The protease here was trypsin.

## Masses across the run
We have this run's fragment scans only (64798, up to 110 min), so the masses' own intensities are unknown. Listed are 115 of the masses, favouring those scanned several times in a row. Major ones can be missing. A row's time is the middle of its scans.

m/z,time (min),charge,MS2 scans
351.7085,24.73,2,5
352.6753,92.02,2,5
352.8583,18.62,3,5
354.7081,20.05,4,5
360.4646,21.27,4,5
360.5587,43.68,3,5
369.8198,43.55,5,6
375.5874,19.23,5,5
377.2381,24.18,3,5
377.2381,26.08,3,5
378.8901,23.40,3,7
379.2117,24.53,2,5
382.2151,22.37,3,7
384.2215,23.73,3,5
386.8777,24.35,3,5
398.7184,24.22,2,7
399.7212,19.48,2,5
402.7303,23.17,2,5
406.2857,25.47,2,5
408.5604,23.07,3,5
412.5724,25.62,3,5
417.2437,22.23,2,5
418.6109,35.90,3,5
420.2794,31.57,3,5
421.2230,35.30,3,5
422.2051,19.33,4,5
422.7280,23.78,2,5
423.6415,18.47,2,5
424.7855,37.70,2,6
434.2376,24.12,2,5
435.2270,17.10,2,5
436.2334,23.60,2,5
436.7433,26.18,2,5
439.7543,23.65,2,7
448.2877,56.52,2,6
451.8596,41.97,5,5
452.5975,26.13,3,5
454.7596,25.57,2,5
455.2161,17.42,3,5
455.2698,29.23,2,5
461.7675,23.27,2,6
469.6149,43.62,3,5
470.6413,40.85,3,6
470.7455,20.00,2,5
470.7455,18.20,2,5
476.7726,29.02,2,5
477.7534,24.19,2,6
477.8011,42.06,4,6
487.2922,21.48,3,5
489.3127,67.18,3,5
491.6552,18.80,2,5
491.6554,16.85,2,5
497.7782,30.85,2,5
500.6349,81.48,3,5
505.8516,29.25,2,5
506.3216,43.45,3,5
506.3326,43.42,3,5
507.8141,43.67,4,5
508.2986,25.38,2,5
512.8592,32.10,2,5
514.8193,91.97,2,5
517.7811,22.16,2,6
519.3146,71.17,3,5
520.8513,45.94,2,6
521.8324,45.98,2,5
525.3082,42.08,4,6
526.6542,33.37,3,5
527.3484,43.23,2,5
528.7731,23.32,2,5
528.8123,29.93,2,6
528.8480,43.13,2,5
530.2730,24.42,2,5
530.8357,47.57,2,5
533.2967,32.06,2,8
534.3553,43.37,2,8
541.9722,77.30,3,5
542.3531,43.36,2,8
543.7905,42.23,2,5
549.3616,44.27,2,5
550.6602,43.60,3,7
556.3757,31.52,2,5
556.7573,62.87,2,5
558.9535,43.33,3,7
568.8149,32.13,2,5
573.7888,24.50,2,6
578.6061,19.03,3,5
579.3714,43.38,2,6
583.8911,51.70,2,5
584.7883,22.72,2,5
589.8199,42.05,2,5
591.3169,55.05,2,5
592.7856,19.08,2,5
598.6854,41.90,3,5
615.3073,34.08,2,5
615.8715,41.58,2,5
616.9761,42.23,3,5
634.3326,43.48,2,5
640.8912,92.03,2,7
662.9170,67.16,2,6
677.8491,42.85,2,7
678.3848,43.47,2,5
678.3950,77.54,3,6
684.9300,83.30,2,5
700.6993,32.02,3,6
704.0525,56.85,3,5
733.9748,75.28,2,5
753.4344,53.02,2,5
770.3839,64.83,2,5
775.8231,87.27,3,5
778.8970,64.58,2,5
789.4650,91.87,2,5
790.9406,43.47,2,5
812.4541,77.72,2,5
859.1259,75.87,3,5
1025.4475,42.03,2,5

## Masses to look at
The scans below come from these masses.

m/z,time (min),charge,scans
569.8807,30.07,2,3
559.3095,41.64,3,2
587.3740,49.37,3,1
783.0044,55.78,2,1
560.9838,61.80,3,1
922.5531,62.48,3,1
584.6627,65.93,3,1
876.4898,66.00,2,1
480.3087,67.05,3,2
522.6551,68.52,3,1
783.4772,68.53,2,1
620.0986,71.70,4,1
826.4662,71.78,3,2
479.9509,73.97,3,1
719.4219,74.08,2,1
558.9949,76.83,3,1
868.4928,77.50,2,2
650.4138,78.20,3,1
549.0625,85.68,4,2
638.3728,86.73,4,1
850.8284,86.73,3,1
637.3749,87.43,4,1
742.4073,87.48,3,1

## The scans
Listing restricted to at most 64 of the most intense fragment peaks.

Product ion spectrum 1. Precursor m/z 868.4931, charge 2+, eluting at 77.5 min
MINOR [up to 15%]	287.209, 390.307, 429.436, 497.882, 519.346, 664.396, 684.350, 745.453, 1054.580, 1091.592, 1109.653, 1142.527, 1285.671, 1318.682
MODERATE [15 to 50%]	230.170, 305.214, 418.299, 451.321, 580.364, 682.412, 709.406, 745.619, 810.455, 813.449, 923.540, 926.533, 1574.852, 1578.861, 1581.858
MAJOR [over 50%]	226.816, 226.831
Labelled peaks: [(451.321, "y1"), (580.364, "y2"), (709.406, "y3"), (810.455, "y4"), (923.540, "y5"), (1054.580, "y6"), (1318.682, "y8"), (418.299, "b1"), (519.346, "b2"), (682.412, "b3"), (813.449, "b4"), (926.533, "b5"), (1285.671, "b8"), (664.396, "b3-H2O"), (390.307, "a1"), (305.214, "tag ion")]
Peptide call: (tmtpro)-LTYMLTEEK(tmtpro)
Match confidence: 60%
Not ruled out: (tmtpro)-LTYMITEEK(tmtpro) [35%]
Mass alone cannot separate the I and L versions.

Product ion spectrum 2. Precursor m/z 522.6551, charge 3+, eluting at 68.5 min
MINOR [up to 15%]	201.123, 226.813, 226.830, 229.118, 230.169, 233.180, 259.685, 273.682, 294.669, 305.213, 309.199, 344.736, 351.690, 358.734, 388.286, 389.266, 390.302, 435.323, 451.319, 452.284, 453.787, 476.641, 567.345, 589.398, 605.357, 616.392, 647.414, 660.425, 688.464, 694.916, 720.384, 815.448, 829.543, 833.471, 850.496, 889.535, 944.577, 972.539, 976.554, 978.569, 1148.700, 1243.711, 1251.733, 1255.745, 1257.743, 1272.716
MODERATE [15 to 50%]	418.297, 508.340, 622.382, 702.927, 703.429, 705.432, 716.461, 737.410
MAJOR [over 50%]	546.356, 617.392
Labelled peaks: [(451.319, "y1"), (508.340, "y2"), (622.382, "y3"), (737.410, "y4"), (850.496, "y5"), (418.297, "b1"), (546.356, "b2"), (617.392, "b3"), (716.461, "b4"), (829.543, "b5"), (944.577, "b6"), (605.357, "y3-NH3"), (720.384, "y4-NH3"), (833.471, "y5-NH3"), (390.302, "a1"), (589.398, "a3"), (688.464, "a4"), (201.123, "int LD-CO"), (229.118, "int LD"), (305.213, "tag ion")]
Peptide call: (tmtpro)-LQAVLDNGK(tmtpro)
Match confidence: 99%

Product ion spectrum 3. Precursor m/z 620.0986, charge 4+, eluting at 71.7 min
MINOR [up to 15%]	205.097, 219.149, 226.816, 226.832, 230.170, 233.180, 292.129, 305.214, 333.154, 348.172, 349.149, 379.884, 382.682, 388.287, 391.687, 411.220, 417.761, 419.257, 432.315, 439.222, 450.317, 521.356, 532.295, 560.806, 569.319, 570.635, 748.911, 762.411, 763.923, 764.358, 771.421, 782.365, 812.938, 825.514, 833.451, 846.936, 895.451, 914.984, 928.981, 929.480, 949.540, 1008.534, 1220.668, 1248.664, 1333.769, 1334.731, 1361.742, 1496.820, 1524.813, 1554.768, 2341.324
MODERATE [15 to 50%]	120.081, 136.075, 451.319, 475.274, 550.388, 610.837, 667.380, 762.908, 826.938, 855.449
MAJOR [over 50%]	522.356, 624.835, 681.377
Labelled peaks: [(451.319, "y1"), (522.356, "y2"), (825.514, "y5"), (417.761, "b4^2+"), (949.540, "b5"), (475.274, "b5^2+"), (532.295, "b6^2+"), (560.806, "b7^2+"), (1248.664, "b8"), (624.835, "b8^2+"), (1361.742, "b9"), (681.377, "b9^2+"), (1524.813, "b10"), (762.908, "b10^2+"), (826.938, "b11^2+"), (855.449, "b12^2+"), (928.981, "b13^2+"), (846.936, "b12-NH3^2+"), (1220.668, "a8"), (1496.820, "a10"), (205.097, "int GF"), (292.129, "int YQ"), (333.154, "int QGF"), (349.149, "int YQG"), (120.081, "immonium F"), (136.075, "immonium Y"), (305.214, "tag ion"), (929.480, "b13^2+ M+1")]
Peptide call: (tmtpro)-RYPLDNGQLYQGFVAK(tmtpro)
Match confidence: 99%

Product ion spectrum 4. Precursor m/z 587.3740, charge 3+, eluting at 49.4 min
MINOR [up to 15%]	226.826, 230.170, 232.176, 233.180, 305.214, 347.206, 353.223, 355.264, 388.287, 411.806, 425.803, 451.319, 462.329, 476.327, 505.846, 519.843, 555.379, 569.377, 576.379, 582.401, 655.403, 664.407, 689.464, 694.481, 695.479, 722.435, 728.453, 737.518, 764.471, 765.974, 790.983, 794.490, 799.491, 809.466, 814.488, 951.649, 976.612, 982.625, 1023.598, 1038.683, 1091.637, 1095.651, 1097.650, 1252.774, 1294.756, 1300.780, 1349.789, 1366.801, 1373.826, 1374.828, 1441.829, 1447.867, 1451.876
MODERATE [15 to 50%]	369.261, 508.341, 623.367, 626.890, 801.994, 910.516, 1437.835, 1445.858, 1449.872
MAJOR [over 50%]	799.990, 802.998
Labelled peaks: [(451.319, "y1"), (508.341, "y2"), (623.367, "y3"), (722.435, "y4"), (809.466, "y5"), (910.516, "y6"), (1023.598, "y7"), (737.518, "b1"), (369.261, "b1^2+"), (425.803, "b2^2+"), (951.649, "b3"), (476.327, "b3^2+"), (1038.683, "b4"), (519.843, "b4^2+"), (569.377, "b5^2+"), (1252.774, "b6"), (626.890, "b6^2+"), (655.403, "b7^2+"), (305.214, "tag ion")]
Peptide call: (tmtpro)-K(tmtpro)ITSVDGK(tmtpro)
Match confidence: 99%

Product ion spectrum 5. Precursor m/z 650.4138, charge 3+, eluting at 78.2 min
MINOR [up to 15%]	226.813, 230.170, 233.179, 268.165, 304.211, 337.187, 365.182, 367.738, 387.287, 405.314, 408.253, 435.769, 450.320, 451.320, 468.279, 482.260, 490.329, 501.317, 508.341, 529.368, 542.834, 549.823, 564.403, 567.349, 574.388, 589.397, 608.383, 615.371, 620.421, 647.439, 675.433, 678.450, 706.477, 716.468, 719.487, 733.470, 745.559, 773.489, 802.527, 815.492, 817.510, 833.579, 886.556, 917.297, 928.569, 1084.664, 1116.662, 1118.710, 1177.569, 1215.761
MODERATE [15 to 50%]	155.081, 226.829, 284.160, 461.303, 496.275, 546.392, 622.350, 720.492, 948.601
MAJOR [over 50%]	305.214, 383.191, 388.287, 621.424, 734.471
Labelled peaks: [(564.403, "y2"), (621.424, "y3"), (720.492, "y4"), (833.579, "y5"), (948.601, "y6"), (1118.710, "y8"), (1215.761, "y9"), (608.383, "y9^2+"), (734.471, "b4"), (367.738, "b4^2+"), (501.317, "b7^2+"), (1116.662, "b8"), (615.371, "b9^2+"), (546.392, "y2-H2O"), (284.160, "b3-H2O"), (716.468, "b4-H2O"), (435.769, "b6-H2O^2+"), (549.823, "b8-H2O^2+"), (706.477, "a4"), (268.165, "int PGL"), (383.191, "int PGLD"), (496.275, "int PGLDL"), (589.397, "int VGK(tmtpro)"), (647.439, "int TLK(tmtpro)"), (305.214, "tag ion")]
Peptide call: STLK(tmtpro)PGLDLVGK(tmtpro)I
Match confidence: 99%

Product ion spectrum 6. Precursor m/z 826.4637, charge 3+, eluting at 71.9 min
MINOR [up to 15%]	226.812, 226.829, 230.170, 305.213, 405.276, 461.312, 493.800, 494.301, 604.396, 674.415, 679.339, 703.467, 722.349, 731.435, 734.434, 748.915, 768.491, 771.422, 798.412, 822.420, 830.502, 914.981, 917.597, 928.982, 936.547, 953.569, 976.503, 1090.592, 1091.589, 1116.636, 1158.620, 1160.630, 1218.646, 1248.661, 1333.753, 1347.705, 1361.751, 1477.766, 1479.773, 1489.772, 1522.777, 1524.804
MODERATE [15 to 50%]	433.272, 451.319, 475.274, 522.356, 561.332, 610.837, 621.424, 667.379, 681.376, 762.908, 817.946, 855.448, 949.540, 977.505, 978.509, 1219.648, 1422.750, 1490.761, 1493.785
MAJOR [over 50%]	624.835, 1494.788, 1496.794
Same neutral mass as scan 3, in a different charge state and at about the same time. The peaks in common include scan 3's b9, b9^2+, b10, b10^2+, b12^2+, b13^2+, y1 and y2.
Labelled peaks: [(451.319, "y1"), (522.356, "y2"), (621.424, "y3"), (768.491, "y4"), (953.569, "y6"), (1116.636, "y7"), (461.312, "b1"), (949.540, "b5"), (475.274, "b5^2+"), (1248.661, "b8"), (624.835, "b8^2+"), (1361.751, "b9"), (681.376, "b9^2+"), (1524.804, "b10"), (762.908, "b10^2+"), (855.448, "b12^2+"), (928.982, "b13^2+"), (978.509, "b14^2+"), (604.396, "y3-NH3"), (936.547, "y6-NH3"), (1333.753, "a9"), (305.213, "tag ion")]
Peptide call: (tmtpro)-RYPLDNGQLYQGFVAK(tmtpro)
Match confidence: 99%

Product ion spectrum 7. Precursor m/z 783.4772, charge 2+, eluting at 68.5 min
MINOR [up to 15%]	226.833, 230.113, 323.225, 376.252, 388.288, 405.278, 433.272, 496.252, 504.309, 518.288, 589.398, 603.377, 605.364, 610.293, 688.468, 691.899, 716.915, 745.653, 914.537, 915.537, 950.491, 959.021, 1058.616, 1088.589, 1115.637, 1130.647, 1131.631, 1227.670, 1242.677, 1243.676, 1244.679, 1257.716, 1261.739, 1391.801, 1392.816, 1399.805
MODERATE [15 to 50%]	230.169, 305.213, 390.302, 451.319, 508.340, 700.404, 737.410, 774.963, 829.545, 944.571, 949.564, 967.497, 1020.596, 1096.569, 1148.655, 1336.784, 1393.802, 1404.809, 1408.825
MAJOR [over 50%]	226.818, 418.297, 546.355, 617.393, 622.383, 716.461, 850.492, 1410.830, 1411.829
Same neutral mass as scan 2, at another charge and at about the same time. Shared peaks include scan 2's b4, b5, b6, y1, y2, y3, y4 and y5.
Labelled peaks: [(451.319, "y1"), (508.340, "y2"), (622.383, "y3"), (737.410, "y4"), (850.492, "y5"), (949.564, "y6"), (1020.596, "y7"), (1148.655, "y8"), (418.297, "b1"), (546.355, "b2"), (617.393, "b3"), (716.461, "b4"), (829.545, "b5"), (944.571, "b6"), (1058.616, "b7"), (1115.637, "b8"), (1130.647, "y8-H2O"), (1131.631, "y8-NH3"), (390.302, "a1"), (589.398, "a3"), (688.468, "a4"), (774.963, "prec-NH3^2+"), (305.213, "tag ion")]
Peptide call: (tmtpro)-LQAVLDNGK(tmtpro)
Match confidence: 99%
Further peaks fit a co-eluting peptide: (tmtpro)-QAVTMDK(tmtpro)PFLNAYSR/3 at m/z 783.77, with y4 496.252, b2 504.309, b3 603.377, y5 610.293, b6 950.491, y8 967.497, y9 1399.805

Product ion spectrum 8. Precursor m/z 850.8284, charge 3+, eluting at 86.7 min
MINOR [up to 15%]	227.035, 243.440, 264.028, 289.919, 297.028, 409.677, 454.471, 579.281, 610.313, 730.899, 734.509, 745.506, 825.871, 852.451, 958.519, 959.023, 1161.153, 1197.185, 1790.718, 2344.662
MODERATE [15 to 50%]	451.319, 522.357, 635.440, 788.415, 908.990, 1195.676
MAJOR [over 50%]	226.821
Labelled peaks: [(451.319, "y1"), (522.357, "y2"), (635.440, "y3"), (734.509, "y4"), (610.313, "b2"), (730.899, "b7^2+"), (788.415, "b8^2+"), (852.451, "b9^2+"), (908.990, "b10^2+"), (958.519, "b11^2+"), (959.023, "b11^2+ M+1")]
Peptide call: (tmtpro)-W(kyn)DGK(tmtpro)DFVDQLVLAK(tmtpro)
Match confidence: 85%

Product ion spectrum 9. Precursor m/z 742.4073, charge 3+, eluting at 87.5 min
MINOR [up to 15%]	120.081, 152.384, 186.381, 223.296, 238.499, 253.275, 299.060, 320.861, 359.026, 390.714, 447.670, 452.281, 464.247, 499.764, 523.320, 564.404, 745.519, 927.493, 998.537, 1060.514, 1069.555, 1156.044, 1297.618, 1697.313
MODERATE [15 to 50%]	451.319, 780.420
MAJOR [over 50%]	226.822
Labelled peaks: [(451.319, "y1"), (564.404, "y2"), (452.281, "b1"), (523.320, "b2"), (780.420, "b4"), (927.493, "b5"), (998.537, "b6"), (1069.555, "b7"), (120.081, "immonium F")]
Peptide call: (tmtpro)-FAEQFAALSDNYLK(tmtpro)
Match confidence: 99%

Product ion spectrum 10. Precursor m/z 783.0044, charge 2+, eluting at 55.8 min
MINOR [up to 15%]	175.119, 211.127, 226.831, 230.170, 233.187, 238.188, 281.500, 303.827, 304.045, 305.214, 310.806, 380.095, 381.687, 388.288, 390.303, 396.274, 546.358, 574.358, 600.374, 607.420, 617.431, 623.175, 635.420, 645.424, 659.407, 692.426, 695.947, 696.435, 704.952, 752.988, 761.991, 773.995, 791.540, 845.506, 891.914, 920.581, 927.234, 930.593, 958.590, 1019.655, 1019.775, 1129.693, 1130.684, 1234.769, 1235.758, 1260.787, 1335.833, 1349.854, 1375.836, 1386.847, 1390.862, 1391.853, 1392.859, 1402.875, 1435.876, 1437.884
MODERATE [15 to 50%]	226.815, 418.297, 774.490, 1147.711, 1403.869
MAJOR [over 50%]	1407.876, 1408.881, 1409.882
Labelled peaks: [(175.119, "y1"), (607.420, "y2"), (791.540, "y4"), (396.274, "y4^2+"), (920.581, "y5"), (1019.655, "y6"), (1147.711, "y7"), (574.358, "y7^2+"), (418.297, "b1"), (546.358, "b2"), (645.424, "b3"), (845.506, "b5"), (958.590, "b6"), (695.947, "b7^2+"), (1129.693, "y7-H2O"), (1130.684, "y7-NH3"), (390.303, "a1"), (617.431, "a3"), (930.593, "a6"), (773.995, "prec-H2O^2+"), (774.490, "prec-NH3^2+"), (305.214, "tag ion")]
Peptide call: (tmtpro)-LQVEAIK(tmtpro)R
Match confidence: 99%

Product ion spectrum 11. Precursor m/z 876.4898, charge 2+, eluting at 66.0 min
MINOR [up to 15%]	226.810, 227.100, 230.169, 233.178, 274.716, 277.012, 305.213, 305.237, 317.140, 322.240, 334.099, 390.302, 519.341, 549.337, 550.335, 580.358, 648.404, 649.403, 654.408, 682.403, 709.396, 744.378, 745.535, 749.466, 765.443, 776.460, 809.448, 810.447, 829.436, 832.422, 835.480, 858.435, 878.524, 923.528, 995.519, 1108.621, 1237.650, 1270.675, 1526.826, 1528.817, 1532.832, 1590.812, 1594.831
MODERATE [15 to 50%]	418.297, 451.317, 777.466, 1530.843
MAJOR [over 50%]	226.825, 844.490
Labelled peaks: [(451.317, "y1"), (580.358, "y2"), (709.396, "y3"), (810.447, "y4"), (923.528, "y5"), (418.297, "b1"), (519.341, "b2"), (682.403, "b3"), (829.436, "b4"), (1270.675, "y8-CH4SO"), (765.443, "b4-CH4SO"), (878.524, "b5-CH4SO"), (1237.650, "b8-CH4SO"), (390.302, "a1"), (654.408, "a3"), (305.213, "tag ion")]
Peptide call: (tmtpro)-LTYM(ox)LTEEK(tmtpro)
Match confidence: 60%
Not ruled out: (tmtpro)-LTYM(ox)ITEEK(tmtpro) [35%]
Mass alone cannot separate the I and L versions.

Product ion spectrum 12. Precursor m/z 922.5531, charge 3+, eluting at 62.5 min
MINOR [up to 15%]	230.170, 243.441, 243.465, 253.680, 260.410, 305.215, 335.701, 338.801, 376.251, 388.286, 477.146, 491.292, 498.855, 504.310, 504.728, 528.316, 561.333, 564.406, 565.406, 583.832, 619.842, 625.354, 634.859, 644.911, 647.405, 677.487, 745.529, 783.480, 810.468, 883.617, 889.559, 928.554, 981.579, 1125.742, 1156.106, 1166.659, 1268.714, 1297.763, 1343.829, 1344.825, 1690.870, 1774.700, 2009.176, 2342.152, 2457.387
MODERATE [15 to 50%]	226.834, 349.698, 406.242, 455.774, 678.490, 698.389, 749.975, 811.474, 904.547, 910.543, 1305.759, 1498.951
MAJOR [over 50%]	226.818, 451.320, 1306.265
Labelled peaks: [(451.320, "y1"), (883.617, "y2"), (498.855, "y3^2+"), (1125.742, "y4"), (644.911, "y5^2+"), (1498.951, "y7"), (749.975, "y7^2+"), (928.554, "y11^2+"), (376.251, "b1"), (504.310, "b2"), (561.333, "b3"), (698.389, "b4"), (349.698, "b4^2+"), (811.474, "b5"), (406.242, "b5^2+"), (910.543, "b6"), (455.774, "b6^2+"), (981.579, "b7"), (491.292, "b7^2+"), (1166.659, "b9"), (583.832, "b9^2+"), (625.354, "b10-H2O^2+"), (783.480, "a5"), (305.215, "tag ion")]
Peptide call: (tmtpro)-AQGHIVAGQTPLYEIK(tmtpro)K(tmtpro)
Match confidence: 99%

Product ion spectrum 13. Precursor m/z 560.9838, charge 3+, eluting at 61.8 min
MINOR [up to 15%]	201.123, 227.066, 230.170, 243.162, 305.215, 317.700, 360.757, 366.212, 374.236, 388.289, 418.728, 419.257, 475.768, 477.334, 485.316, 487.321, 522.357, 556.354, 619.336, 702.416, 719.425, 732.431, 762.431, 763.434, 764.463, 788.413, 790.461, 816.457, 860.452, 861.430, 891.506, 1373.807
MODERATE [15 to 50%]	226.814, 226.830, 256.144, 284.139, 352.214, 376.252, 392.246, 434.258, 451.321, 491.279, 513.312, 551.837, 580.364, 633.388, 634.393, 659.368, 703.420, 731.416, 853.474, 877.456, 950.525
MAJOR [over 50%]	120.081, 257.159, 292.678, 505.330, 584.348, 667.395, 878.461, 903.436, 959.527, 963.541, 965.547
Labelled peaks: [(451.321, "y1"), (580.364, "y2"), (667.395, "y3"), (853.474, "y4"), (950.525, "y5"), (475.768, "y5^2+"), (376.252, "b1"), (513.312, "b2"), (257.159, "b2^2+"), (584.348, "b3"), (292.678, "b3^2+"), (731.416, "b4"), (366.212, "b4^2+"), (418.728, "y4-NH3^2+"), (485.316, "a2"), (556.354, "a3"), (703.420, "a4"), (120.081, "immonium F"), (305.215, "tag ion")]
Peptide call: (tmtpro)-AHAFPWSEK(tmtpro)
Match confidence: 99%

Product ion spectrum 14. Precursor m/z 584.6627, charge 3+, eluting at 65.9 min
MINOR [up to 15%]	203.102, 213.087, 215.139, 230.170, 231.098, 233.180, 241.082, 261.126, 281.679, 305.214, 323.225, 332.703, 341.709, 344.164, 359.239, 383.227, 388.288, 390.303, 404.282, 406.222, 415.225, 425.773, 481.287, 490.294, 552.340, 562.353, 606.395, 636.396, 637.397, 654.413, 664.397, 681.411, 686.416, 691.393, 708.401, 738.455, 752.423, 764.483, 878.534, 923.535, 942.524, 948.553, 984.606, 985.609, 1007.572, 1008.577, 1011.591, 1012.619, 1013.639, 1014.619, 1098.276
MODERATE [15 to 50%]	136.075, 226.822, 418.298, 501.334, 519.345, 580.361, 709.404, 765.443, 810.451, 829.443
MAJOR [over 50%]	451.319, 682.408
Labelled peaks: [(451.319, "y1"), (580.361, "y2"), (709.404, "y3"), (810.451, "y4"), (923.535, "y5"), (418.298, "b1"), (519.345, "b2"), (682.408, "b3"), (829.443, "b4"), (942.524, "b5"), (562.353, "y2-H2O"), (281.679, "y2-H2O^2+"), (691.393, "y3-H2O"), (501.334, "b2-H2O"), (664.397, "b3-H2O"), (765.443, "b4-CH4SO"), (878.534, "b5-CH4SO"), (390.303, "a1"), (654.413, "a3"), (203.102, "int TE-CO"), (213.087, "int TE-H2O"), (215.139, "int LT"), (231.098, "int TE"), (261.126, "int M(ox)L"), (136.075, "immonium Y"), (305.214, "tag ion")]
Peptide call: (tmtpro)-LTYM(ox)LTEEK(tmtpro)
Match confidence: 60%
Not ruled out: (tmtpro)-LTYM(ox)ITEEK(tmtpro) [35%]
Mass alone cannot separate the I and L versions.

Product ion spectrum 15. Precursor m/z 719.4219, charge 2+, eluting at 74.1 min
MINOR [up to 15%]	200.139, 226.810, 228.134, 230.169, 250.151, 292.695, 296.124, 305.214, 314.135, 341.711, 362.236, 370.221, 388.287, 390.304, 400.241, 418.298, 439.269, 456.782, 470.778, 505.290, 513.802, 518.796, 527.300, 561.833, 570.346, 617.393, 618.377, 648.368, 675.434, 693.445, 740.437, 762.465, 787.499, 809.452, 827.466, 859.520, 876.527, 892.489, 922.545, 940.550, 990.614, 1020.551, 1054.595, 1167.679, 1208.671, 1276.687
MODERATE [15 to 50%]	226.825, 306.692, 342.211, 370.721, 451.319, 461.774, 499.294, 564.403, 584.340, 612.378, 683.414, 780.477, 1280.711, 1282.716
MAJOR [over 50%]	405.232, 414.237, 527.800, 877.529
Labelled peaks: [(892.489, "y8"), (1020.551, "y9"), (418.298, "b1"), (617.393, "b3"), (787.499, "b5"), (390.304, "a1"), (305.214, "tag ion")]
Peptide call: (tmtpro)-LQAIGFTVER
Match confidence: 90%
Further peaks fit a co-eluting peptide: (tmtpro)-GHIAGSINLLPSEIK(tmtpro)/3 at m/z 719.77, with y1 451.319, b2 499.294, y2 564.403, b3 612.378, b4 683.414, y3 693.445, b5 740.437, y4 780.477, b6 827.466, y5 877.529, b7 940.550, y6 990.614, b8 1054.595, b9 1167.679

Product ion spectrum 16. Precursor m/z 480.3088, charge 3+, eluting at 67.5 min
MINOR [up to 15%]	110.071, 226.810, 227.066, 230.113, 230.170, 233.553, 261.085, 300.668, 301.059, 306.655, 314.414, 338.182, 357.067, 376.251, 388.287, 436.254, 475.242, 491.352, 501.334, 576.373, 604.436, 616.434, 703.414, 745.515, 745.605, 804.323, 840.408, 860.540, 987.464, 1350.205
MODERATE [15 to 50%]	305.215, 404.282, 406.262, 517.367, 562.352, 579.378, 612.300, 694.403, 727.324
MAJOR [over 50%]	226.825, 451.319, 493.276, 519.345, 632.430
Labelled peaks: [(451.319, "y1"), (579.378, "y2"), (694.403, "y3"), (406.262, "b1"), (519.345, "b2"), (632.430, "b3"), (745.515, "b4"), (860.540, "b5"), (562.352, "y2-NH3"), (501.334, "b2-H2O"), (491.352, "a2"), (604.436, "a3"), (305.215, "tag ion")]
Peptide call: (tmtpro)-TLLLDQK(tmtpro)
Match confidence: 90%
Further peaks fit a co-eluting peptide: (tmtpro)-MGPITQFIDHHYR/4 at m/z 480.50, with y2 338.182, y3 475.242, b2 493.276, y4 612.300, b4 703.414, y5 727.324, y6 840.408

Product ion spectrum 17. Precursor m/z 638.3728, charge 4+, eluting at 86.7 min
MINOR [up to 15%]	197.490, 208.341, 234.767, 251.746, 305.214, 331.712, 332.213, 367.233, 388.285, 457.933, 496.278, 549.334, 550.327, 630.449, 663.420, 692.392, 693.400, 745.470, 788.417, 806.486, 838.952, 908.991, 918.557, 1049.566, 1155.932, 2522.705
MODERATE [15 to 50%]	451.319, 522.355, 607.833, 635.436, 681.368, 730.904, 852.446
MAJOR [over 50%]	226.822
The same neutral mass as scan 8, in a different charge state and at about the same time. Shared peaks include that scan's b7^2+, b8^2+, b9^2+, b10^2+, y1, y2 and y3.
Labelled peaks: [(451.319, "y1"), (522.355, "y2"), (635.436, "y3"), (550.327, "b4^2+"), (607.833, "b5^2+"), (681.368, "b6^2+"), (730.904, "b7^2+"), (788.417, "b8^2+"), (852.446, "b9^2+"), (908.991, "b10^2+"), (305.214, "tag ion")]
Peptide call: (tmtpro)-W(kyn)DGK(tmtpro)DFVDQLVLAK(tmtpro)
Match confidence: 85%

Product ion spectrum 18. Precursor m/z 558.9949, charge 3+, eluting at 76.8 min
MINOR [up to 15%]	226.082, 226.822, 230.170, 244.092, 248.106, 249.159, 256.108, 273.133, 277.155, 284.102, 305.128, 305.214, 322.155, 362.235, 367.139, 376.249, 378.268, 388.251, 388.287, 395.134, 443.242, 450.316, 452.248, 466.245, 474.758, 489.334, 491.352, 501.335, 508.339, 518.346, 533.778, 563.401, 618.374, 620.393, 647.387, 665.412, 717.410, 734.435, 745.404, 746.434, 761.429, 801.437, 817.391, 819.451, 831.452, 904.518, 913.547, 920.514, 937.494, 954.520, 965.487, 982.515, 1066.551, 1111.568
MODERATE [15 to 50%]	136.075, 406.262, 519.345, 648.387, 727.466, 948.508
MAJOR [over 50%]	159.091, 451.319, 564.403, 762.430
Labelled peaks: [(451.319, "y1"), (564.403, "y2"), (727.466, "y3"), (913.547, "y4"), (406.262, "b1"), (519.345, "b2"), (648.387, "b3"), (762.430, "b4"), (948.508, "b5"), (1111.568, "b6"), (501.335, "b2-H2O"), (745.404, "b4-NH3"), (378.268, "a1"), (491.352, "a2"), (620.393, "a3"), (734.435, "a4"), (920.514, "a5"), (226.082, "int EN-H2O"), (244.092, "int EN"), (249.159, "int YL-CO"), (277.155, "int YL"), (136.075, "immonium Y"), (159.091, "immonium W"), (305.214, "tag ion")]
Peptide call: (tmtpro)-TIENWYLK(tmtpro)
Match confidence: 99%

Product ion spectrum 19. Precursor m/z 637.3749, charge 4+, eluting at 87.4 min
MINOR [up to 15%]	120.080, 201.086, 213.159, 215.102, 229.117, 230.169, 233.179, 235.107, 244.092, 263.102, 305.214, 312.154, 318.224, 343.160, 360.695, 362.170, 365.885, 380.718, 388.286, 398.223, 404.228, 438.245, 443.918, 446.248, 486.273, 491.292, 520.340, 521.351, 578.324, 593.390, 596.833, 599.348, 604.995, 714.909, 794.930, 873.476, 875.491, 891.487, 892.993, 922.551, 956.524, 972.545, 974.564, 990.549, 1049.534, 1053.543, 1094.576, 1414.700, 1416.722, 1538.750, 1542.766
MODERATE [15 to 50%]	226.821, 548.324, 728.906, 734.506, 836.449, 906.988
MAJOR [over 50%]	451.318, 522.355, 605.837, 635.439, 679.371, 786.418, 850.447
Against scan 17, this peptide measures about 3.99 Da lighter. Recurring here: scan 17's y1, y2 and y3. Shifted by that mass, divided by the ion's charge: that scan's b4^2+ to 548.324, b5^2+ to 605.837, b6^2+ to 679.371, b7^2+ to 728.906, b8^2+ to 786.418.
Labelled peaks: [(451.318, "y1"), (522.355, "y2"), (635.439, "y3"), (318.224, "y3^2+"), (734.506, "y4"), (491.292, "b1"), (548.324, "b4^2+"), (605.837, "b5^2+"), (679.371, "b6^2+"), (728.906, "b7^2+"), (786.418, "b8^2+"), (850.447, "b9^2+"), (906.988, "b10^2+"), (956.524, "b11^2+"), (596.833, "b5-H2O^2+"), (578.324, "a2"), (213.159, "int LV"), (215.102, "int VD"), (235.107, "int DF-CO"), (244.092, "int DQ"), (263.102, "int DF"), (343.160, "int VDQ"), (362.170, "int DFV"), (120.080, "immonium F"), (305.214, "tag ion")]
Peptide call: (tmtpro)-WDGK(tmtpro)DFVDQLVLAK(tmtpro)
Match confidence: 99%

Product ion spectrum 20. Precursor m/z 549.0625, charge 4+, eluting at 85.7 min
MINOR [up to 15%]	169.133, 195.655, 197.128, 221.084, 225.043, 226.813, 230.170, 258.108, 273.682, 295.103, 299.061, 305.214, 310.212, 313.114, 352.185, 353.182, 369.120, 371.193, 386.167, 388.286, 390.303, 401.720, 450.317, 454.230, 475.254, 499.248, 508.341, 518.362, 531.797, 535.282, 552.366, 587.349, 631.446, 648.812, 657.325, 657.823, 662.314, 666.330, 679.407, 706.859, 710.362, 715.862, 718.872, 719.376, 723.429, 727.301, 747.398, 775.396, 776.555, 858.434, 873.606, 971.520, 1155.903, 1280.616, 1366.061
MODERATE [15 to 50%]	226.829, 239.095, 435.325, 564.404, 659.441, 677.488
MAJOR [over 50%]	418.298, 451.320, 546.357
Labelled peaks: none
Peptide call: unidentified

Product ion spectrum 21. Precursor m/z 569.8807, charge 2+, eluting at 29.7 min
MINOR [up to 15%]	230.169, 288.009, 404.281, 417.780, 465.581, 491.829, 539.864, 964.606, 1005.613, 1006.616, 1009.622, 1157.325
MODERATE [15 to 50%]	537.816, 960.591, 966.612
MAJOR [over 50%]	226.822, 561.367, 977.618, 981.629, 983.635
Labelled peaks: none
Peptide call: not identified

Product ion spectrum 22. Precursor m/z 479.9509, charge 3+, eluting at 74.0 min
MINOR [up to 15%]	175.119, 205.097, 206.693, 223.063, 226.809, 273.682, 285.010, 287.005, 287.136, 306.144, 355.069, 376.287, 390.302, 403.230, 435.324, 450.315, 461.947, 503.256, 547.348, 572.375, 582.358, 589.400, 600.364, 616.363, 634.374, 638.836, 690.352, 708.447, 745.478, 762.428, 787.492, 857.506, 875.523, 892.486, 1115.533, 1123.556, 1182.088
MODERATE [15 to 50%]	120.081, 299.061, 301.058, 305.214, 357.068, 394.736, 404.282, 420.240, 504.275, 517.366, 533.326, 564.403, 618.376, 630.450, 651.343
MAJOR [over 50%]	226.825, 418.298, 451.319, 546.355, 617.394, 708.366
The same neutral mass as scan 15, at another charge and at about the same time. Recurring here: that scan's b1, b3, b5 and y8.
Labelled peaks: [(175.119, "y1"), (403.230, "y3"), (504.275, "y4"), (651.343, "y5"), (708.366, "y6"), (892.486, "y8"), (418.298, "b1"), (546.355, "b2"), (617.394, "b3"), (787.492, "b5"), (287.136, "y2-NH3"), (690.352, "y6-H2O"), (600.364, "b3-NH3"), (390.302, "a1"), (589.400, "a3"), (205.097, "int GF"), (306.144, "int GFT"), (120.081, "immonium F"), (305.214, "tag ion")]
Peptide call: (tmtpro)-LQAIGFTVER
Match confidence: 99%

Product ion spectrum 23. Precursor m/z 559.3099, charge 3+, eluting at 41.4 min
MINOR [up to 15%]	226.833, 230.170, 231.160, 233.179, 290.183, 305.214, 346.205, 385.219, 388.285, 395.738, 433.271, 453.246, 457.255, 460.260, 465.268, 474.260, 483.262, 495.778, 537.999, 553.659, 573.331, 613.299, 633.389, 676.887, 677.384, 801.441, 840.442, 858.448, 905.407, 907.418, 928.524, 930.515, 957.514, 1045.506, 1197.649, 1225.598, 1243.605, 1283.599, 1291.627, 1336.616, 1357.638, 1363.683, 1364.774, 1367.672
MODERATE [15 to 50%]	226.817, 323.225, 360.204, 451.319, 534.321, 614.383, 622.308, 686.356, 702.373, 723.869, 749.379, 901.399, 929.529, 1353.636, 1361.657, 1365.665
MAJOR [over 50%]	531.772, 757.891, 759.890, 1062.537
Labelled peaks: [(451.319, "y1"), (614.383, "y2"), (858.448, "y4"), (957.514, "y5"), (231.160, "b1^2+"), (360.204, "b3^2+"), (474.260, "b5^2+"), (1062.537, "b6"), (531.772, "b6^2+"), (1225.598, "b7"), (613.299, "b7^2+"), (840.442, "y4-H2O"), (573.331, "b2-NH3"), (702.373, "b3-NH3"), (801.441, "b4-NH3"), (1045.506, "b6-NH3"), (305.214, "tag ion")]
Peptide call: (tmtpro)-REEVEDYK(tmtpro)
Match confidence: 99%

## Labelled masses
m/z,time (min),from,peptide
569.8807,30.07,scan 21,unknown
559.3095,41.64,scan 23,(tmtpro)-REEVEDYK(tmtpro)
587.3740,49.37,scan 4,(tmtpro)-K(tmtpro)ITSVDGK(tmtpro)
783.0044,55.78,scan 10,(tmtpro)-LQVEAIK(tmtpro)R
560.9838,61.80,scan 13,(tmtpro)-AHAFPWSEK(tmtpro)
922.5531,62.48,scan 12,(tmtpro)-AQGHIVAGQTPLYEIK(tmtpro)K(tmtpro)
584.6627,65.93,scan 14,(tmtpro)-LTYM(ox)LTEEK(tmtpro) (I or L uncertain)
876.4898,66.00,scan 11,(tmtpro)-LTYM(ox)LTEEK(tmtpro) (I or L uncertain)
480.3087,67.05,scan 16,(tmtpro)-TLLLDQK(tmtpro)
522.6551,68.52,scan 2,(tmtpro)-LQAVLDNGK(tmtpro)
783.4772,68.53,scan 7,(tmtpro)-LQAVLDNGK(tmtpro)
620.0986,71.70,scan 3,(tmtpro)-RYPLDNGQLYQGFVAK(tmtpro)
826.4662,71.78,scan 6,(tmtpro)-RYPLDNGQLYQGFVAK(tmtpro)
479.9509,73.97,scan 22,(tmtpro)-LQAIGFTVER
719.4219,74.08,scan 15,(tmtpro)-LQAIGFTVER
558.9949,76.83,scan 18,(tmtpro)-TIENWYLK(tmtpro)
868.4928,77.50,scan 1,(tmtpro)-LTYMLTEEK(tmtpro) (I or L uncertain)
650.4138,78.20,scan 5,STLK(tmtpro)PGLDLVGK(tmtpro)I
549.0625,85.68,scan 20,unknown
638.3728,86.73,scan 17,(tmtpro)-W(kyn)DGK(tmtpro)DFVDQLVLAK(tmtpro)
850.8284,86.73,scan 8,(tmtpro)-W(kyn)DGK(tmtpro)DFVDQLVLAK(tmtpro)
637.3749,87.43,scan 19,(tmtpro)-WDGK(tmtpro)DFVDQLVLAK(tmtpro)
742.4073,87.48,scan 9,(tmtpro)-FAEQFAALSDNYLK(tmtpro)